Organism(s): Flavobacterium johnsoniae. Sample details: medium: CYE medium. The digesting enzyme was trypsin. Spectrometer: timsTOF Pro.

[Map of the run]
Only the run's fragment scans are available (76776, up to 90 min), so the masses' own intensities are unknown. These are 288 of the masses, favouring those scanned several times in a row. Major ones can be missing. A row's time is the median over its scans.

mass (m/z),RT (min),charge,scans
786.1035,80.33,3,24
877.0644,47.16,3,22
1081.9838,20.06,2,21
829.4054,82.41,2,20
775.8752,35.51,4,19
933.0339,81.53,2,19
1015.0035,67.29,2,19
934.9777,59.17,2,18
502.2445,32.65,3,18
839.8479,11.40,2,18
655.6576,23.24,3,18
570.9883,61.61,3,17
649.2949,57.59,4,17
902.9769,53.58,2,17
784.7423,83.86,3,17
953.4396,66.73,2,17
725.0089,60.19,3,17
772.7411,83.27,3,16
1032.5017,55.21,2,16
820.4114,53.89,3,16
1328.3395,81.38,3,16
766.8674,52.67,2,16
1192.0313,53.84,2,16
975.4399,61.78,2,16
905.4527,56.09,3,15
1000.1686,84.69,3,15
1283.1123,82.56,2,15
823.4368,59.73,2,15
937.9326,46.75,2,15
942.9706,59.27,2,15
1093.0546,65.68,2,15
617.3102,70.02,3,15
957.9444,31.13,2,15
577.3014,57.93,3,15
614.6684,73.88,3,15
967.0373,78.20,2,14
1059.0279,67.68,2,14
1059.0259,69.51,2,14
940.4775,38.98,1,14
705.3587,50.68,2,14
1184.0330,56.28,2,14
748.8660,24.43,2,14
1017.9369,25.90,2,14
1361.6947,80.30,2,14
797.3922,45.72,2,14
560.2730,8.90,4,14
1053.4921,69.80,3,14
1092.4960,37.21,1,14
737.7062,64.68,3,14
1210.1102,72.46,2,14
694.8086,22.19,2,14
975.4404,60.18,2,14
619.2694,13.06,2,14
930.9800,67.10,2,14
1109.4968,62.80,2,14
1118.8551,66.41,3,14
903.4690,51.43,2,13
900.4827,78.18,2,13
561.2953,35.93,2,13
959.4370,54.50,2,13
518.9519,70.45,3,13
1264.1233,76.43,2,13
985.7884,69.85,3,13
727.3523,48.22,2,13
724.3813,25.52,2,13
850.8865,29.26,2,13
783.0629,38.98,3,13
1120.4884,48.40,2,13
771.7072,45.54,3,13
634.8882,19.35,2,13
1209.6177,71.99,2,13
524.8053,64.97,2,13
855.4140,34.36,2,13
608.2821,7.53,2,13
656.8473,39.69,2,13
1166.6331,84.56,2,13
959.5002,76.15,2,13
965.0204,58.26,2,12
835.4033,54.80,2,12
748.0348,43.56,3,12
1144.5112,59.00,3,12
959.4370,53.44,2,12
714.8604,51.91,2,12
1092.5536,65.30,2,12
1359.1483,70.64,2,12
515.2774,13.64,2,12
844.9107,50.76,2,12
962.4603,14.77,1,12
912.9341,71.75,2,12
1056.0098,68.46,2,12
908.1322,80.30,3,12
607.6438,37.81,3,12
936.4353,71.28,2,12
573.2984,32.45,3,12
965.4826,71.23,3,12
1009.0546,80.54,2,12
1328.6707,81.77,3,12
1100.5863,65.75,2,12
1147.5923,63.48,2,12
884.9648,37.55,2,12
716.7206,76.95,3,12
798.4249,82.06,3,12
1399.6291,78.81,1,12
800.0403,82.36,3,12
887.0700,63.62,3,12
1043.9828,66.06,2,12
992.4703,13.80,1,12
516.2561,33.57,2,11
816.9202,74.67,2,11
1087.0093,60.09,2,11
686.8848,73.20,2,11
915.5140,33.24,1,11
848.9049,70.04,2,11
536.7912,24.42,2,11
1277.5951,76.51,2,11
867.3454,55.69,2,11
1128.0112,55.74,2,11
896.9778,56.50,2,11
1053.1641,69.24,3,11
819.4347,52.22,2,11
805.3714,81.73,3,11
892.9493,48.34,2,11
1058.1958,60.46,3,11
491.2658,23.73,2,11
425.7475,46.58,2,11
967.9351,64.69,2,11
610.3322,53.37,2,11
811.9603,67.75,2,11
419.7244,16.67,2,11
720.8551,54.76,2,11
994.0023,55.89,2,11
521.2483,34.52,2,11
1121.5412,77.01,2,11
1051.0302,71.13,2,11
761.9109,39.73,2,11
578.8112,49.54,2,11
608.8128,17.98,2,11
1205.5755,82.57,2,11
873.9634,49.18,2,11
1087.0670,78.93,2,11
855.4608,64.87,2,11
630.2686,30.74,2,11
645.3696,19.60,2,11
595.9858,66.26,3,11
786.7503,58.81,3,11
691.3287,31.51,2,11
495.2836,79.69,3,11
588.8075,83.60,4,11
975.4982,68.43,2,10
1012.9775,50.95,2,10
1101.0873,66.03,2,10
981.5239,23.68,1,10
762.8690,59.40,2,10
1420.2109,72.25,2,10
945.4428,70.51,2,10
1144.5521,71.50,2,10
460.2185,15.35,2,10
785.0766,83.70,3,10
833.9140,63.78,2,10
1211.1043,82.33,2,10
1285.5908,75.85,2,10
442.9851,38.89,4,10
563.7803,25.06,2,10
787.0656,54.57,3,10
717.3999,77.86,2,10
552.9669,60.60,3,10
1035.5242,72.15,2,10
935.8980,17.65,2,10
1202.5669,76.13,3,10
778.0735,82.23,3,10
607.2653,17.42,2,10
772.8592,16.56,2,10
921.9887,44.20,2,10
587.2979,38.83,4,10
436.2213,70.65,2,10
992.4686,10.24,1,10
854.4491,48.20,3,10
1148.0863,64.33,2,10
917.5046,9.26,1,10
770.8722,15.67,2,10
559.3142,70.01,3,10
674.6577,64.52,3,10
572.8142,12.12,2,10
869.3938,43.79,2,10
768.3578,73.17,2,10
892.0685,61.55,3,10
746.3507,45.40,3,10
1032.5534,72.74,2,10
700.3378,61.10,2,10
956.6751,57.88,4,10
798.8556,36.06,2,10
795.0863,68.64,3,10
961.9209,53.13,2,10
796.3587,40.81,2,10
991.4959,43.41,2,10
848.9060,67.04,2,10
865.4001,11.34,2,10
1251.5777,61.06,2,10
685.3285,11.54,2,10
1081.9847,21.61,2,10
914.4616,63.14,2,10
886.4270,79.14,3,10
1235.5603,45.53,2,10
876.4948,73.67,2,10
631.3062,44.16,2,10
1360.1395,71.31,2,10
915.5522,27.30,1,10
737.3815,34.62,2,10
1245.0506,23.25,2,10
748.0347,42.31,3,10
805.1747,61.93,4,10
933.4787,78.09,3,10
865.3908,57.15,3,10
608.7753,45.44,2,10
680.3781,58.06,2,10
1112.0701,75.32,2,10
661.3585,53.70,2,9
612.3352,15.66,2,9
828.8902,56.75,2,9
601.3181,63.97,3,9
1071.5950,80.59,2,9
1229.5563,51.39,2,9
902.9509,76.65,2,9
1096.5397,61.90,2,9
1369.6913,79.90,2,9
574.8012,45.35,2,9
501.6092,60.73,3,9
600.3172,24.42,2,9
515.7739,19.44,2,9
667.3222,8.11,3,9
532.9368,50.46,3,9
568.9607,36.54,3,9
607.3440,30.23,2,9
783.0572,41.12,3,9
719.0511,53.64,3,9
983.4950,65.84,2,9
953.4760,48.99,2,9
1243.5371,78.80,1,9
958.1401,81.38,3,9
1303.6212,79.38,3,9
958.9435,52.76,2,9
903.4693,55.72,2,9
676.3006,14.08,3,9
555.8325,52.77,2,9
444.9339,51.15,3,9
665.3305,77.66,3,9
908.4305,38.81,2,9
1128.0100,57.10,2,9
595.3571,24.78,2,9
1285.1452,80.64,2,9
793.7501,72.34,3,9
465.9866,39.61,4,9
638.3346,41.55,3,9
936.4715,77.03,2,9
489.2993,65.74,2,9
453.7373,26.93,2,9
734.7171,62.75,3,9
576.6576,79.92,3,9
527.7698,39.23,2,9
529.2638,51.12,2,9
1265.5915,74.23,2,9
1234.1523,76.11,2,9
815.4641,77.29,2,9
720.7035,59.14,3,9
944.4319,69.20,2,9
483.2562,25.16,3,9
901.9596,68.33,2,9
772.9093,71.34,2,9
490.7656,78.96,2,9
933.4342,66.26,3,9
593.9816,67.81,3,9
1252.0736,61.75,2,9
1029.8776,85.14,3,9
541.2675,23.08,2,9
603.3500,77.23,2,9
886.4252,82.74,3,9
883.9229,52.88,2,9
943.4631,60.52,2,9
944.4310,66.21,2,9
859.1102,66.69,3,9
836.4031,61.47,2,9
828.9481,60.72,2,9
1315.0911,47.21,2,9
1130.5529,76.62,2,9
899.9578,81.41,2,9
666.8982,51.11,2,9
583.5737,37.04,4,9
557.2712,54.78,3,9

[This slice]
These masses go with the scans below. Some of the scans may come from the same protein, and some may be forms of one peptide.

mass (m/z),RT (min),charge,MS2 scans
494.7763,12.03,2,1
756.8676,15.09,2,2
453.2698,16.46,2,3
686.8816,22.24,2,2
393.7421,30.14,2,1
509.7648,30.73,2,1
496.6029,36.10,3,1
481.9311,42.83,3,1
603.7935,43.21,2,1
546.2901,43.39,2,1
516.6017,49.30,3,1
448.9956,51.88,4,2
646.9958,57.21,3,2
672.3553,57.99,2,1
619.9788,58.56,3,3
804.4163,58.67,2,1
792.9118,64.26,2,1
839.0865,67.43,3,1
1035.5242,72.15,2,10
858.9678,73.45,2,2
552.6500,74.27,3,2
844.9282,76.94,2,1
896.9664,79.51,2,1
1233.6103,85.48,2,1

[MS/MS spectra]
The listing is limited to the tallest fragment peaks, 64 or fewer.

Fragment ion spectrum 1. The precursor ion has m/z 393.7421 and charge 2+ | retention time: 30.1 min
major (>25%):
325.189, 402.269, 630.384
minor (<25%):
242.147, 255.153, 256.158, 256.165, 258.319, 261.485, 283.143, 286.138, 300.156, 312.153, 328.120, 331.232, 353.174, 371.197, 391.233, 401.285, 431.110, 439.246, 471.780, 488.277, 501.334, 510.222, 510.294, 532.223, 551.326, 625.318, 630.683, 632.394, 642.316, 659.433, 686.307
Peptide call: GVEVAALK, confident
From: DNA-directed RNA polymerase subunit beta' (rpoC, A5FIJ4)
Interpreted peaks: int. VAA at 242.15 | int. AAL at 256.17 | b3 at 286.14 | int. EVA at 300.16 | y3 at 331.23 | y4 at 402.27 | y5 at 501.33 | y6 at 630.38

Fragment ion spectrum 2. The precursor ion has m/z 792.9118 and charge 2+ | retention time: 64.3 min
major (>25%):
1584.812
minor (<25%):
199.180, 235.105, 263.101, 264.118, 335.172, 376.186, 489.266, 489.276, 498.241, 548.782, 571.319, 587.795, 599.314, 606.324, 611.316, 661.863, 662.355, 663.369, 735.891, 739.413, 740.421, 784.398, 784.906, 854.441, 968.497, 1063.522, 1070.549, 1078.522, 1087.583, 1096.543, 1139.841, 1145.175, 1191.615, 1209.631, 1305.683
Peptide call: DFILQNDKLYGMK, confident
From: DNA-directed RNA polymerase subunit beta' (rpoC, A5FIJ4)
Interpreted peaks: a2 at 235.11 | b2 at 263.10 | y3 at 335.17 | b3 at 376.19 | b4 at 489.27 | y4 at 498.24 | y9 2+ at 548.78 | b5-H2O at 599.31 | y5 at 611.32 | y11 2+ at 661.86 | y6 at 739.41 | prec-NH3 2+ at 784.40 | prec-NH3 2+ isotope at 784.91 | y7 at 854.44 | y8 at 968.50 | b9-NH3 at 1070.55 | y9-H2O at 1078.52 | b9 at 1087.58 | y9 at 1096.54 | y10-H2O at 1191.62 | y10 at 1209.63 | y11-NH3 at 1305.68 | prec at 1584.81

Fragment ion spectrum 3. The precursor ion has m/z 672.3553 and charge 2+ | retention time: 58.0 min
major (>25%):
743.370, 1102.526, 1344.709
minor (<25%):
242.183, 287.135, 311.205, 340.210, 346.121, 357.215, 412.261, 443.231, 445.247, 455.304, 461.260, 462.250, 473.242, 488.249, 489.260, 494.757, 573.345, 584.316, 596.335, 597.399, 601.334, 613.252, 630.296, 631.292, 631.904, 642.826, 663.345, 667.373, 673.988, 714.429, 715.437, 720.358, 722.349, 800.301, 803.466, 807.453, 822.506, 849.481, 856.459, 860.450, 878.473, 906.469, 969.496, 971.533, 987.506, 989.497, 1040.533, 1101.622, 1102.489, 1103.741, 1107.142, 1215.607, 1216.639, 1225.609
Peptide call: KLDMIIYYER, confident
From: DNA-directed RNA polymerase subunit beta' (rpoC, A5FIJ4)
Interpreted peaks: b2 at 242.18 | y2-NH3 at 287.14 | b3 at 357.22 | int. LDMI at 473.24 | b4 at 488.25 | a5 at 573.35 | b5-NH3 at 584.32 | b5 at 601.33 | y4-NH3 at 613.25 | y4 at 630.30 | prec-H2O 2+ at 663.35 | b6 at 714.43 | y5 at 743.37 | y6 at 856.46 | b7-NH3 at 860.45 | y7-H2O at 969.50 | y7 at 987.51 | b8 at 1040.53 | y8 at 1102.53 | y9 at 1215.61

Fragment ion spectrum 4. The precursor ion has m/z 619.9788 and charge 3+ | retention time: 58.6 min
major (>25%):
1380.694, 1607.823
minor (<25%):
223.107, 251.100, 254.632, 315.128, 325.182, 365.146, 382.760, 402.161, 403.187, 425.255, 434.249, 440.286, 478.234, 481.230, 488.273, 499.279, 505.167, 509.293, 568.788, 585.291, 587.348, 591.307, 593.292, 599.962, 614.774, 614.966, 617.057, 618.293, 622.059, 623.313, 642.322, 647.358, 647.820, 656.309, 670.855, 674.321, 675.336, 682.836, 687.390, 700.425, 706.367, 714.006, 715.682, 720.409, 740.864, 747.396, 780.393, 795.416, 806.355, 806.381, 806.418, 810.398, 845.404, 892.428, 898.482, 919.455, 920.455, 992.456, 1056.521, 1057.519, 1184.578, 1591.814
Peptide call: SYNLPVGAHLMVENGEK, confident
From: DNA-directed RNA polymerase subunit beta' (rpoC, A5FIJ4)
Interpreted peaks: a2 at 223.11 | b2 at 251.10 | b3 at 365.15 | b4 at 478.23 | y12 2+ at 642.32 | y6 at 675.34 | b13 2+ at 706.37 | y14 2+ at 747.40 | y15-H2O 2+ at 795.42 | y7 at 806.38 | y8 at 919.46 | y9 at 1056.52 | y11 at 1184.58 | y13 at 1380.69 | y15 at 1607.82

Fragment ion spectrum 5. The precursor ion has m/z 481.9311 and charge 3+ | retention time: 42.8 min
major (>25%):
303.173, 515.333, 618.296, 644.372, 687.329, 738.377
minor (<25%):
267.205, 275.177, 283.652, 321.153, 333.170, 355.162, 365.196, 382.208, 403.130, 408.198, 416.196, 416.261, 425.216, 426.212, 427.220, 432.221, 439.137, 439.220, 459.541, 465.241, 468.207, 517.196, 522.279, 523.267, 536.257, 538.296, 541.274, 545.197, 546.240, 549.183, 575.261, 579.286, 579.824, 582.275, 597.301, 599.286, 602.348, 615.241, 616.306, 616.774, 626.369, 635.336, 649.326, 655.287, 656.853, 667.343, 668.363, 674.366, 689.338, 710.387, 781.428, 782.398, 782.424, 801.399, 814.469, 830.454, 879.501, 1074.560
Peptide call: LDKDNTIEVLGAR, confident
From: UvrABC system protein A (SAMN05444388_11426, A0A1M5UK94)
Interpreted peaks: y3 at 303.17 | y4 at 416.26 | y5 at 515.33 | b12 2+ at 635.34 | y6 at 644.37 | b6 at 687.33 | b7-H2O at 782.40

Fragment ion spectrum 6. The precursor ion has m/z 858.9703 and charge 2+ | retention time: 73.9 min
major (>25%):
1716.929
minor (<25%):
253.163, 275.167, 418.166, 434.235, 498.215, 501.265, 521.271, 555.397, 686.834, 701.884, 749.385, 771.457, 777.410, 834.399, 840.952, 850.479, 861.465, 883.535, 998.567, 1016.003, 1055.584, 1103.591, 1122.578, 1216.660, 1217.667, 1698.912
Peptide call: GGLSFSLGDIRIPEQK, fairly confident
From: DNA-directed RNA polymerase subunit beta' (rpoC, A5FIJ4)
Interpreted peaks: y2 at 275.17 | y4 at 501.27 | y12 2+ at 701.88 | b15-NH3 2+ at 777.41 | b9 at 834.40 | y7 at 883.54 | y8 at 998.57 | y9 at 1055.58 | b11 at 1103.59 | b12 at 1216.66 | b12 isotope at 1217.67 | prec at 1716.93

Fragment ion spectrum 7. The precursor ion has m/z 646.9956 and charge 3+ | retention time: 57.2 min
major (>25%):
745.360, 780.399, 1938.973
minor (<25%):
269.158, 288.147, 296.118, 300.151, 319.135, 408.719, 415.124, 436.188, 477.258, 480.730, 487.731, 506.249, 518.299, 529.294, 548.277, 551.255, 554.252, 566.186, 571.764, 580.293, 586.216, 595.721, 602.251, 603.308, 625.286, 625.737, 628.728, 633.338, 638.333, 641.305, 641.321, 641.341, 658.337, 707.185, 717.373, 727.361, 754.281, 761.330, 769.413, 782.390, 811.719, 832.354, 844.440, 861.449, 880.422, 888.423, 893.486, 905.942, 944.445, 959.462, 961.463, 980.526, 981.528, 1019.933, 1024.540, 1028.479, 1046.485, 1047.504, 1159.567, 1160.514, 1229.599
Peptide call: RMLQESVDSLFDNTRK, confident
From: DNA-directed RNA polymerase subunit beta' (rpoC, A5FIJ4)
Interpreted peaks: b2 at 288.15 | y4 at 518.30 | b4 at 529.29 | y9 2+ at 548.28 | b10 2+ at 580.29 | y5 at 633.34 | b5-NH3 at 641.31 | y11 2+ at 641.32 | b5 at 658.34 | a6 at 717.37 | b6-H2O at 727.36 | b6 at 745.36 | y6 at 780.40 | b7 at 844.44 | b15-NH3 2+ at 888.42 | y7 at 893.49 | b8 at 959.46 | y8 at 980.53 | b9-H2O at 1028.48 | b9 at 1046.49 | b10 at 1159.57 | prec at 1938.97

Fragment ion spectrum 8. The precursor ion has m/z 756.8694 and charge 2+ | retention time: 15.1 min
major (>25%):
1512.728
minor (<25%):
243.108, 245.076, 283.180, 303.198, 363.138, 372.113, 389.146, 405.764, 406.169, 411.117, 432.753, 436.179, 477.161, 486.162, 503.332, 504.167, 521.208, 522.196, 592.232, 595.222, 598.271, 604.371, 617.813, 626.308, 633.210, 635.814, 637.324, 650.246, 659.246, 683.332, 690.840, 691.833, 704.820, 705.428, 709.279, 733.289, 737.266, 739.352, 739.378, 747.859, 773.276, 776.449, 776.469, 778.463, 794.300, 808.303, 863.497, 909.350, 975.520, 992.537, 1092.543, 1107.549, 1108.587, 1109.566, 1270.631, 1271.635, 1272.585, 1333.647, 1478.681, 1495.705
Peptide call: NQYDESATTSIKR, confident
From: UvrABC system protein A (SAMN05444388_11426, A0A1M5UK94)
Interpreted peaks: b2 at 243.11 | b3-NH3 at 389.15 | b3 at 406.17 | y4 at 503.33 | b4-NH3 at 504.17 | b4 at 521.21 | y5 at 604.37 | b5-NH3 at 633.21 | y11 2+ at 635.81 | b5 at 650.25 | y12-H2O 2+ at 690.84 | y6 at 705.43 | a6 at 709.28 | b6 at 737.27 | prec-H2O 2+ at 747.86 | y7 at 776.47 | b7 at 808.30 | y8 at 863.50 | b8 at 909.35 | y9-NH3 at 975.52 | y9 at 992.54 | y10 at 1107.55 | y11 at 1270.63 | prec at 1512.73

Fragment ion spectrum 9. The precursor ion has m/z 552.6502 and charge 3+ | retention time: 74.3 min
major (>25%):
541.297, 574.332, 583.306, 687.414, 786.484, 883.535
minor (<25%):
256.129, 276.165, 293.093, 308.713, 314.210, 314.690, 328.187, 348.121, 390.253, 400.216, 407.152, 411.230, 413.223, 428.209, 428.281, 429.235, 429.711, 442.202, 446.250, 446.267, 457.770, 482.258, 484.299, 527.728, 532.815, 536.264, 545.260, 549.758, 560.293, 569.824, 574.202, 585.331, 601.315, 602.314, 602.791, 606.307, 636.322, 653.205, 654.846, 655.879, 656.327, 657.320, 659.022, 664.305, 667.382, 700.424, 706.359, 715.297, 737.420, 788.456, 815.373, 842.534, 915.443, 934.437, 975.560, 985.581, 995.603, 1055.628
Peptide call: DVITATATPVLQGITR, confident
From: DNA-directed RNA polymerase subunit beta' (rpoC, A5FIJ4)
Interpreted peaks: y2 at 276.17 | int. VIT at 314.21 | b3 at 328.19 | int. QGIT at 400.22 | b4-H2O at 411.23 | b4 at 429.24 | y4 at 446.27 | b5-H2O at 482.26 | y5 at 574.33 | b6-H2O at 583.31 | b6 at 601.32 | y13-H2O 2+ at 655.88 | y6 at 687.41 | y7 at 786.48 | y8 at 883.54 | y10 at 1055.63

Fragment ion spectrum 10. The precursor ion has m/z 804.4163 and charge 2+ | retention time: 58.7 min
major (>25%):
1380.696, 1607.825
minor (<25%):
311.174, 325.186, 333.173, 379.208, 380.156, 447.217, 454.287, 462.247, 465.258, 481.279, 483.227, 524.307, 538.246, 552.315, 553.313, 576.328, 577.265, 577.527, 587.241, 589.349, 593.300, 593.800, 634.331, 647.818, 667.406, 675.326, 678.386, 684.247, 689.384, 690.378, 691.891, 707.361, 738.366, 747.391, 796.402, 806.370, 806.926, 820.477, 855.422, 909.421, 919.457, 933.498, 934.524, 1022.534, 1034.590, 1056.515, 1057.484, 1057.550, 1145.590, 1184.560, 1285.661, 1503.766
Relative to scan 4, this peptide measures about 250.10 Da lighter. Recurring here: scan 4's y6, y7, y8, y9, y11, y13 and y14 2+.
Peptide call: NLPVGAHLMVENGEK, confident
From: DNA-directed RNA polymerase subunit beta' (rpoC, A5FIJ4)
Interpreted peaks: b3 at 325.19 | y3 at 333.17 | int. GAHL at 379.21 | y4 at 447.22 | int. PVGAH at 462.25 | b5 at 481.28 | b6 at 552.32 | y6 at 675.33 | b7 at 689.38 | y14 2+ at 747.39 | y7 at 806.37 | y8 at 919.46 | b9 at 933.50 | y9 at 1056.52 | y11 at 1184.56 | y13 at 1380.70 | prec at 1607.83

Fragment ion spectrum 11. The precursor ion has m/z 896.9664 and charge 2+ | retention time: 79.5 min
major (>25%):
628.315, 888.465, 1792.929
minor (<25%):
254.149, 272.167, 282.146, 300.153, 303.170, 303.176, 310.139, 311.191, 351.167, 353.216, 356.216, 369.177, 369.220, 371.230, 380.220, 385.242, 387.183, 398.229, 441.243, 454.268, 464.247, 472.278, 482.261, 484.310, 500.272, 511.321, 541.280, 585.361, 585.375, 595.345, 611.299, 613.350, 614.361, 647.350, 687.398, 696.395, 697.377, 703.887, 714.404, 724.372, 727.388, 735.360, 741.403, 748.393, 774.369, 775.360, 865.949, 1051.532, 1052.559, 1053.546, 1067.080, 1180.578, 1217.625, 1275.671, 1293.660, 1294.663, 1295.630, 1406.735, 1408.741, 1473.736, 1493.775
Peptide call: EGLSILEYFISTHGAR, confident
From: DNA-directed RNA polymerase subunit beta' (rpoC, A5FIJ4)
Interpreted peaks: b3-H2O at 282.15 | b3 at 300.15 | y3 at 303.18 | int. ILE at 356.22 | b4-H2O at 369.18 | int. GLSI at 371.23 | b4 at 387.18 | a5 at 472.28 | b5-H2O at 482.26 | b5 at 500.27 | y5 at 541.28 | a6 at 585.36 | b6-H2O at 595.35 | y6-NH3 at 611.30 | b6 at 613.35 | y6 at 628.32 | y12 2+ at 703.89 | y7-NH3 at 724.37 | y7 at 741.40 | y8 at 888.47 | y9 at 1051.53 | y10 at 1180.58 | y11-H2O at 1275.67 | y11 at 1293.66 | y11 isotope at 1294.66 | y12 at 1406.74 | y13 at 1493.78 | prec at 1792.93

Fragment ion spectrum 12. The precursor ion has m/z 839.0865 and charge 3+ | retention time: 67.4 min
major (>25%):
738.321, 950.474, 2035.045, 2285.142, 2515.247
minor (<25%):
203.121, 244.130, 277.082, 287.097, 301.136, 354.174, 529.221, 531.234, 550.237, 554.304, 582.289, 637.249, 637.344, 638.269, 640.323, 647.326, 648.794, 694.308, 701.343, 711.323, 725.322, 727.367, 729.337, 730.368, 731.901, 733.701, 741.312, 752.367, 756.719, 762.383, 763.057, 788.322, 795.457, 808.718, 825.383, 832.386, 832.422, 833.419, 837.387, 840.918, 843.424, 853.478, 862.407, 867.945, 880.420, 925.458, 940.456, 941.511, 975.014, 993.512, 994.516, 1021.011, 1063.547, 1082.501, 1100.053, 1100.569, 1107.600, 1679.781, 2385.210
Peptide call: MVSYSDEQIKDLIIQDYNGKR, fairly confident
From: UvrABC system protein A (SAMN05444388_11426, A0A1M5UK94)
Interpreted peaks: a2 at 203.12 | b5-H2O at 550.24 | y5 at 637.34 | b11 2+ at 648.79 | y12 2+ at 731.90 | y6 at 752.37 | y19 3+ at 762.38 | prec-NH3 3+ at 833.42 | y7-H2O at 862.41 | y7 at 880.42 | y8 at 993.51 | y8 isotope at 994.52 | y17 at 2035.05 | y19 at 2285.14 | prec at 2515.25

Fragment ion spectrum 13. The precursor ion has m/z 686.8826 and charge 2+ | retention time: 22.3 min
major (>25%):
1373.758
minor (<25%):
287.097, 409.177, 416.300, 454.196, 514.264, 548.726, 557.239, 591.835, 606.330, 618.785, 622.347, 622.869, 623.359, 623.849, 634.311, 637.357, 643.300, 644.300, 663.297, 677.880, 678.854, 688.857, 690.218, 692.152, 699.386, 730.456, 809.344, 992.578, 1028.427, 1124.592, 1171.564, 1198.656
Peptide call: ELRDENSLLKR, fairly confident
From: DNA-directed RNA polymerase subunit beta' (rpoC, A5FIJ4)
Interpreted peaks: y3 at 416.30 | b4 at 514.26 | y10 2+ at 622.35 | b5 at 643.30 | prec-H2O 2+ at 677.88 | y6 at 730.46 | b10 at 1198.66

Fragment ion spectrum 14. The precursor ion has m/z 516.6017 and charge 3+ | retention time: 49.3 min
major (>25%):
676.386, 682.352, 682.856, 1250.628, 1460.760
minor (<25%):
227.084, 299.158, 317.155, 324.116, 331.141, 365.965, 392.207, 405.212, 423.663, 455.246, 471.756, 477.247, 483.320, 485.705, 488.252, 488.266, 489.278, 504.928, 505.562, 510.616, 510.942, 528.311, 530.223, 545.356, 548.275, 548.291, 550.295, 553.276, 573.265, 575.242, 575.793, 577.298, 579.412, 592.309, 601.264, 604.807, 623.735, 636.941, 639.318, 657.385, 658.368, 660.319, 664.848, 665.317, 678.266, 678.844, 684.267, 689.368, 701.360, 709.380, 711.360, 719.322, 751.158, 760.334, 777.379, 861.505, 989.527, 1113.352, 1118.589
Peptide call: SPLTC[Carbamidomethyl]EALKGIC[Carbamidomethyl]AK, confident
From: DNA-directed RNA polymerase subunit beta' (rpoC, A5FIJ4)
Interpreted peaks: y5 at 548.29 | b11-NH3 2+ at 577.30 | int. PLTC[Carbamidomethyl]E at 601.26 | y6 at 676.39 | y12 2+ at 682.35 | b13 2+ at 701.36 | y9 at 989.53 | y11 at 1250.63 | y13 at 1460.76

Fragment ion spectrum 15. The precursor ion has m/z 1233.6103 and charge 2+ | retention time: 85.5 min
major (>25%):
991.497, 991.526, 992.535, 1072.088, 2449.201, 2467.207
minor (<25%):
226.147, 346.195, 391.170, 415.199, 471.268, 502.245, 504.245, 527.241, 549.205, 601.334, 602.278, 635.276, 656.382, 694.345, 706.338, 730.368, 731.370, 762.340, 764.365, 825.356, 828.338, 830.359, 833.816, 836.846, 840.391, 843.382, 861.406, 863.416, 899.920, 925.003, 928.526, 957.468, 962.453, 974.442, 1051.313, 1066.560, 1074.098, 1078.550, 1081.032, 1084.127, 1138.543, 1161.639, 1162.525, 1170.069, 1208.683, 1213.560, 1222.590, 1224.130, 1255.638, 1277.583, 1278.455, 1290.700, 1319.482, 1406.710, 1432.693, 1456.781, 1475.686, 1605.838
Peptide call: SISDVLDMTVDEAVPFFENIPK, fairly confident
From: UvrABC system protein A (SAMN05444388_11426, A0A1M5UK94)
Interpreted peaks: b5 at 502.25 | y12-H2O 2+ at 694.35 | b7 at 730.37 | b8-H2O at 843.38 | b8 at 861.41 | b9 at 962.45 | y8 at 991.53 | y19-H2O 2+ at 1081.03 | y10 at 1161.64 | b14 at 1475.69 | y14 at 1605.84

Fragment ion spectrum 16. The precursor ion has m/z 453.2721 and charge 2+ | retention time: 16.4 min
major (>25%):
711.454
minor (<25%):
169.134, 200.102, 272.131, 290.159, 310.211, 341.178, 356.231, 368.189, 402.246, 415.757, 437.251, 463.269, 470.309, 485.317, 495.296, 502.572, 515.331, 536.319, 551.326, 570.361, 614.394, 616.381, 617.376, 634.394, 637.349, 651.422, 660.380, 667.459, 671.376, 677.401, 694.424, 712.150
Peptide call: GHPVLLNR, confident
From: DNA-directed RNA polymerase subunit beta' (rpoC, A5FIJ4)
Interpreted peaks: y2-NH3 at 272.13 | int. PVL at 310.21 | y6 2+ at 356.23 | y3 at 402.25 | y4 at 515.33 | y5 at 614.39 | b6 at 617.38 | y6-NH3 at 694.42 | y6 at 711.45

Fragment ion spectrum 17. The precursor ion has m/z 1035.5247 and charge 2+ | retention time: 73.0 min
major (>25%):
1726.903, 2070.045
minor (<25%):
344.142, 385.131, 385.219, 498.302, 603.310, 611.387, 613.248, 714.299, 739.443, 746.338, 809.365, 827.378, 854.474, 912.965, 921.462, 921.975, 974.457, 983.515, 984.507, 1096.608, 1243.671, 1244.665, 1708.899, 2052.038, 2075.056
Peptide call: VEDPGDTLFLEDQLIHTK, confident
From: DNA-directed RNA polymerase subunit beta' (rpoC, A5FIJ4)
Interpreted peaks: b3 at 344.14 | y3 at 385.22 | y4 at 498.30 | y5 at 611.39 | b6 at 613.25 | b7 at 714.30 | y6 at 739.44 | b8-H2O at 809.37 | b8 at 827.38 | y7 at 854.47 | y16-NH3 2+ at 912.97 | y16 2+ at 921.46 | b9 at 974.46 | y8 at 983.52 | y9 at 1096.61 | y10 at 1243.67 | y15-H2O at 1708.90 | y15 at 1726.90 | prec at 2070.05

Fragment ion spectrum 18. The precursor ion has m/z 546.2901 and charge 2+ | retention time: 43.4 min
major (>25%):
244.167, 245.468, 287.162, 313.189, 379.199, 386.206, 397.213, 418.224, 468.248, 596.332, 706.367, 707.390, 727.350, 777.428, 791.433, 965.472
Peptide call: SGGLAPLGEYK, fairly confident
From: UvrABC system protein A (SAMN05444388_11426, A0A1M5UK94)
Interpreted peaks: b5 at 386.21 | b7 at 596.33 | y6 at 706.37 | y7 at 777.43

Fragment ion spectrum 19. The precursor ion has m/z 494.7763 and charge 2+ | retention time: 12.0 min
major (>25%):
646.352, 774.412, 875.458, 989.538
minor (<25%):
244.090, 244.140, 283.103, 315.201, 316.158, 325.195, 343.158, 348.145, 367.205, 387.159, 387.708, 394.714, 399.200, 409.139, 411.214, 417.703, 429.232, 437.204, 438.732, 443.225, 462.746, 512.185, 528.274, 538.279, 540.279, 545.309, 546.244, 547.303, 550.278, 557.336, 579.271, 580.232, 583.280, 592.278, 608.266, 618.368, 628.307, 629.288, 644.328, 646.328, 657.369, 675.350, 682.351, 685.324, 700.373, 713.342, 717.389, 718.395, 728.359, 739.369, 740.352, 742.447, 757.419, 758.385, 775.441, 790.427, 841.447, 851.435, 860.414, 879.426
Peptide call: LTGATGNNLK, confident
From: UvrABC system protein A (SAMN05444388_11426, A0A1M5UK94)
Interpreted peaks: y8 2+ at 387.71 | int. GNNL at 399.20 | y9-H2O 2+ at 429.23 | y5-NH3 at 528.27 | y5 at 545.31 | y6 at 646.35 | y7 at 717.39 | y8 at 774.41 | y9 at 875.46

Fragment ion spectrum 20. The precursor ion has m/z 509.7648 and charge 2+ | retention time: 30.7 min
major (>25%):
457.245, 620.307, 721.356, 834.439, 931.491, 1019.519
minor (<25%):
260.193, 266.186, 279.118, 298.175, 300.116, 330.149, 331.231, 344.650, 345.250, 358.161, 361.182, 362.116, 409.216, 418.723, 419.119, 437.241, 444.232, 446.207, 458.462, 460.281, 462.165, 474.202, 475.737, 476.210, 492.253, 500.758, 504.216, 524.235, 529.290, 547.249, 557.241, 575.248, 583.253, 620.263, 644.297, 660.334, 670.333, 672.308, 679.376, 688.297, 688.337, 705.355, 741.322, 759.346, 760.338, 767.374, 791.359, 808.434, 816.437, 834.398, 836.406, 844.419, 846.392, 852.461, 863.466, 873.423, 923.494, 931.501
Peptide call: SPLTC[Carbamidomethyl]EALK, confident
From: DNA-directed RNA polymerase subunit beta' (rpoC, A5FIJ4)
Interpreted peaks: y2 at 260.19 | b3 at 298.18 | y3 at 331.23 | y6 2+ at 361.18 | y7-NH3 2+ at 409.22 | y8-H2O 2+ at 457.25 | y4 at 460.28 | int. TC[Carbamidomethyl]EA at 462.17 | int. C[Carbamidomethyl]EAL at 474.20 | prec-H2O 2+ at 500.76 | int. LTC[Carbamidomethyl]E at 504.22 | y5 at 620.31 | b6 at 688.30 | y6 at 721.36 | b7-H2O at 741.32 | b7 at 759.35 | y7-H2O at 816.44 | y7 at 834.44 | y8 at 931.49

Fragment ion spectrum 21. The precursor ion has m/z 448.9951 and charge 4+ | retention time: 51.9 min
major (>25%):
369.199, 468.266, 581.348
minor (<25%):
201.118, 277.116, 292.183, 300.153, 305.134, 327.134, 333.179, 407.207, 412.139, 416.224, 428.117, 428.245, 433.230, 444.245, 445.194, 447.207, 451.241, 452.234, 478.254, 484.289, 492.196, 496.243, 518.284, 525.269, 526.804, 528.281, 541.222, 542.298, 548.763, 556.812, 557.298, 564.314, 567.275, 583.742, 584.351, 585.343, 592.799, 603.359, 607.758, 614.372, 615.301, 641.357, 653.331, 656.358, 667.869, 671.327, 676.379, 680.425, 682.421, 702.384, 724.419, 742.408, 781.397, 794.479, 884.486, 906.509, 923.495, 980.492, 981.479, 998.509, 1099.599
Peptide call: VDDLEGLKENVIVGHR, fairly confident
From: DNA-directed RNA polymerase subunit beta' (rpoC, A5FIJ4)
Interpreted peaks: int. LEG at 300.15 | y3 at 369.20 | y4-NH3 at 451.24 | y4 at 468.27 | b10-NH3 2+ at 548.76 | y5-NH3 at 564.31 | y5 at 581.35 | y6 at 680.43 | y7 at 794.48 | y8 at 923.50 | b9-H2O at 981.48

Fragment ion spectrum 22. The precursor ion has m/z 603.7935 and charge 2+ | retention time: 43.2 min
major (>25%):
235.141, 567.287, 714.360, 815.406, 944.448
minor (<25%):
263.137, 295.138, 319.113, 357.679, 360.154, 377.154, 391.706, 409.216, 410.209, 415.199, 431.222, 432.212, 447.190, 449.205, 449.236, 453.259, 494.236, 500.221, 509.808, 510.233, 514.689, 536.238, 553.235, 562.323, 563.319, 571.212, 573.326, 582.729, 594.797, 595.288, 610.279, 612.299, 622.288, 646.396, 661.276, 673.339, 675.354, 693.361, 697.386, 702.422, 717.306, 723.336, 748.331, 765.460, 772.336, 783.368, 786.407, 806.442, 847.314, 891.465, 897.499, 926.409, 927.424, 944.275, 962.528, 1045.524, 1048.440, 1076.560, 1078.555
Peptide call: YVETFSAYAR, confident
From: UvrABC system protein A (SAMN05444388_11426, A0A1M5UK94)
Interpreted peaks: a2 at 235.14 | b2 at 263.14 | y6 2+ at 357.68 | y3 at 409.22 | y5 at 567.29 | prec-H2O 2+ at 594.80 | prec-NH3 2+ at 595.29 | b5-H2O at 622.29 | y6 at 714.36 | y7 at 815.41 | y8-NH3 at 927.42 | y8 at 944.45

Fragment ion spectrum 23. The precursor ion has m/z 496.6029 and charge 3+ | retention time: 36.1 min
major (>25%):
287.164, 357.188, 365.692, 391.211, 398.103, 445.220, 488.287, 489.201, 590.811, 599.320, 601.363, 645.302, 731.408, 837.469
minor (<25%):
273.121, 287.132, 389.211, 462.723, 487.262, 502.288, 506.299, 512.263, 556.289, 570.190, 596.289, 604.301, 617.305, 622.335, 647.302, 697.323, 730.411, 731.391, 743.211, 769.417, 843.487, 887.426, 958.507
Peptide call: YKTHDIEIVVDR, confident
From: UvrABC system protein A (SAMN05444388_11426, A0A1M5UK94)
Interpreted peaks: y2-NH3 at 273.12 | y3 at 389.21 | y4 at 488.29 | b4-H2O at 512.26 | b10-H2O 2+ at 590.81 | y5 at 601.36 | a5 at 617.31 | b5 at 645.30 | y6 at 730.41 | y7 at 843.49 | b7 at 887.43 | y8 at 958.51

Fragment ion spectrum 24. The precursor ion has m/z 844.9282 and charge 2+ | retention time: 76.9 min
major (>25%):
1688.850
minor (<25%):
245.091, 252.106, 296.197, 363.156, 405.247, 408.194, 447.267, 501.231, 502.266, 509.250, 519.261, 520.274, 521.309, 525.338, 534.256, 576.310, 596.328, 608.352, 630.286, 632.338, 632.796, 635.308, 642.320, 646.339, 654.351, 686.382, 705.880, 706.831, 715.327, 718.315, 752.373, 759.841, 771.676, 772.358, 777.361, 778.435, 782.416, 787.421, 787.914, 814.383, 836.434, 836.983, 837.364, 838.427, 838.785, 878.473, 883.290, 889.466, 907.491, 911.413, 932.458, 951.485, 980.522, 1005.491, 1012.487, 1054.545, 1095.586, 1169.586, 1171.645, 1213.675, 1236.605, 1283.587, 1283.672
Peptide call: DYKIDFEGISNFIK, confident
From: UvrABC system protein A (SAMN05444388_11426, A0A1M5UK94)
Interpreted peaks: int. YKI at 405.25 | b4-H2O at 502.27 | y9-NH3 2+ at 519.26 | b4 at 520.27 | y4 at 521.31 | y5 at 608.35 | b11-H2O 2+ at 632.80 | b5 at 635.31 | y12 2+ at 705.88 | b12-NH3 2+ at 706.83 | b12 2+ at 715.33 | y7 at 778.44 | y13 2+ at 787.42 | y8-H2O at 889.47 | y8 at 907.49 | b7 at 911.41 | y9 at 1054.55 | y10 at 1169.59 | prec at 1688.85

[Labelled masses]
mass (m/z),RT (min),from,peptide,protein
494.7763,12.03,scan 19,LTGATGNNLK,UvrABC system protein A (A0A1M5UK94)
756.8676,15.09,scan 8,NQYDESATTSIKR,UvrABC system protein A (A0A1M5UK94)
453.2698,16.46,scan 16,GHPVLLNR,rpoC
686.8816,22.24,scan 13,ELRDENSLLKR,rpoC
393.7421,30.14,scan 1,GVEVAALK,rpoC
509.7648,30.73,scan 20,SPLTC[Carbamidomethyl]EALK,rpoC
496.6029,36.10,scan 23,YKTHDIEIVVDR,UvrABC system protein A (A0A1M5UK94)
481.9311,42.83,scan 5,LDKDNTIEVLGAR,UvrABC system protein A (A0A1M5UK94)
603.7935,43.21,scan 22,YVETFSAYAR,UvrABC system protein A (A0A1M5UK94)
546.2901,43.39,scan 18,SGGLAPLGEYK,UvrABC system protein A (A0A1M5UK94)
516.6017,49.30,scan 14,SPLTC[Carbamidomethyl]EALKGIC[Carbamidomethyl]AK,rpoC
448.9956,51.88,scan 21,VDDLEGLKENVIVGHR,rpoC
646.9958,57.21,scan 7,RMLQESVDSLFDNTRK,rpoC
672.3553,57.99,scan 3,KLDMIIYYER,rpoC
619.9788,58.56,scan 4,SYNLPVGAHLMVENGEK,rpoC
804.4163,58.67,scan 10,NLPVGAHLMVENGEK,rpoC
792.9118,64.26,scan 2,DFILQNDKLYGMK,rpoC
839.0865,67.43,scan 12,MVSYSDEQIKDLIIQDYNGKR,UvrABC system protein A (A0A1M5UK94)
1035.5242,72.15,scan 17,VEDPGDTLFLEDQLIHTK,rpoC
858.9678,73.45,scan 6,GGLSFSLGDIRIPEQK,rpoC
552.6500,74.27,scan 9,DVITATATPVLQGITR,rpoC
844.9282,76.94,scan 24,DYKIDFEGISNFIK,UvrABC system protein A (A0A1M5UK94)
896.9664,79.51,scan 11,EGLSILEYFISTHGAR,rpoC
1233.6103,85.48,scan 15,SISDVLDMTVDEAVPFFENIPK,UvrABC system protein A (A0A1M5UK94)

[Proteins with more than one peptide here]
- Scans 1, 2, 3, 4, 6, 7, 9, 10, 11, 13, 14, 16, 17, 20 and 21: 15 peptides of DNA-directed RNA polymerase subunit beta' (rpoC, A5FIJ4). These scans cover residues 134-143, 318-333, 439-446, 655-670, 780-795, 834-841, 899-912, 1105-1121, 1272-1302, 1323-1333, 1343-1358 and 1388-1403 of its 1436 residues.
- Scans 5, 8, 12, 15, 18, 19, 22, 23 and 24: 9 peptides of UvrABC system protein A (SAMN05444388_11426, A0A1M5UK94). These scans cover residues 2-14, 57-66, 131-151, 199-210, 308-318, 372-398, 618-627 and 786-807 of its 943 residues.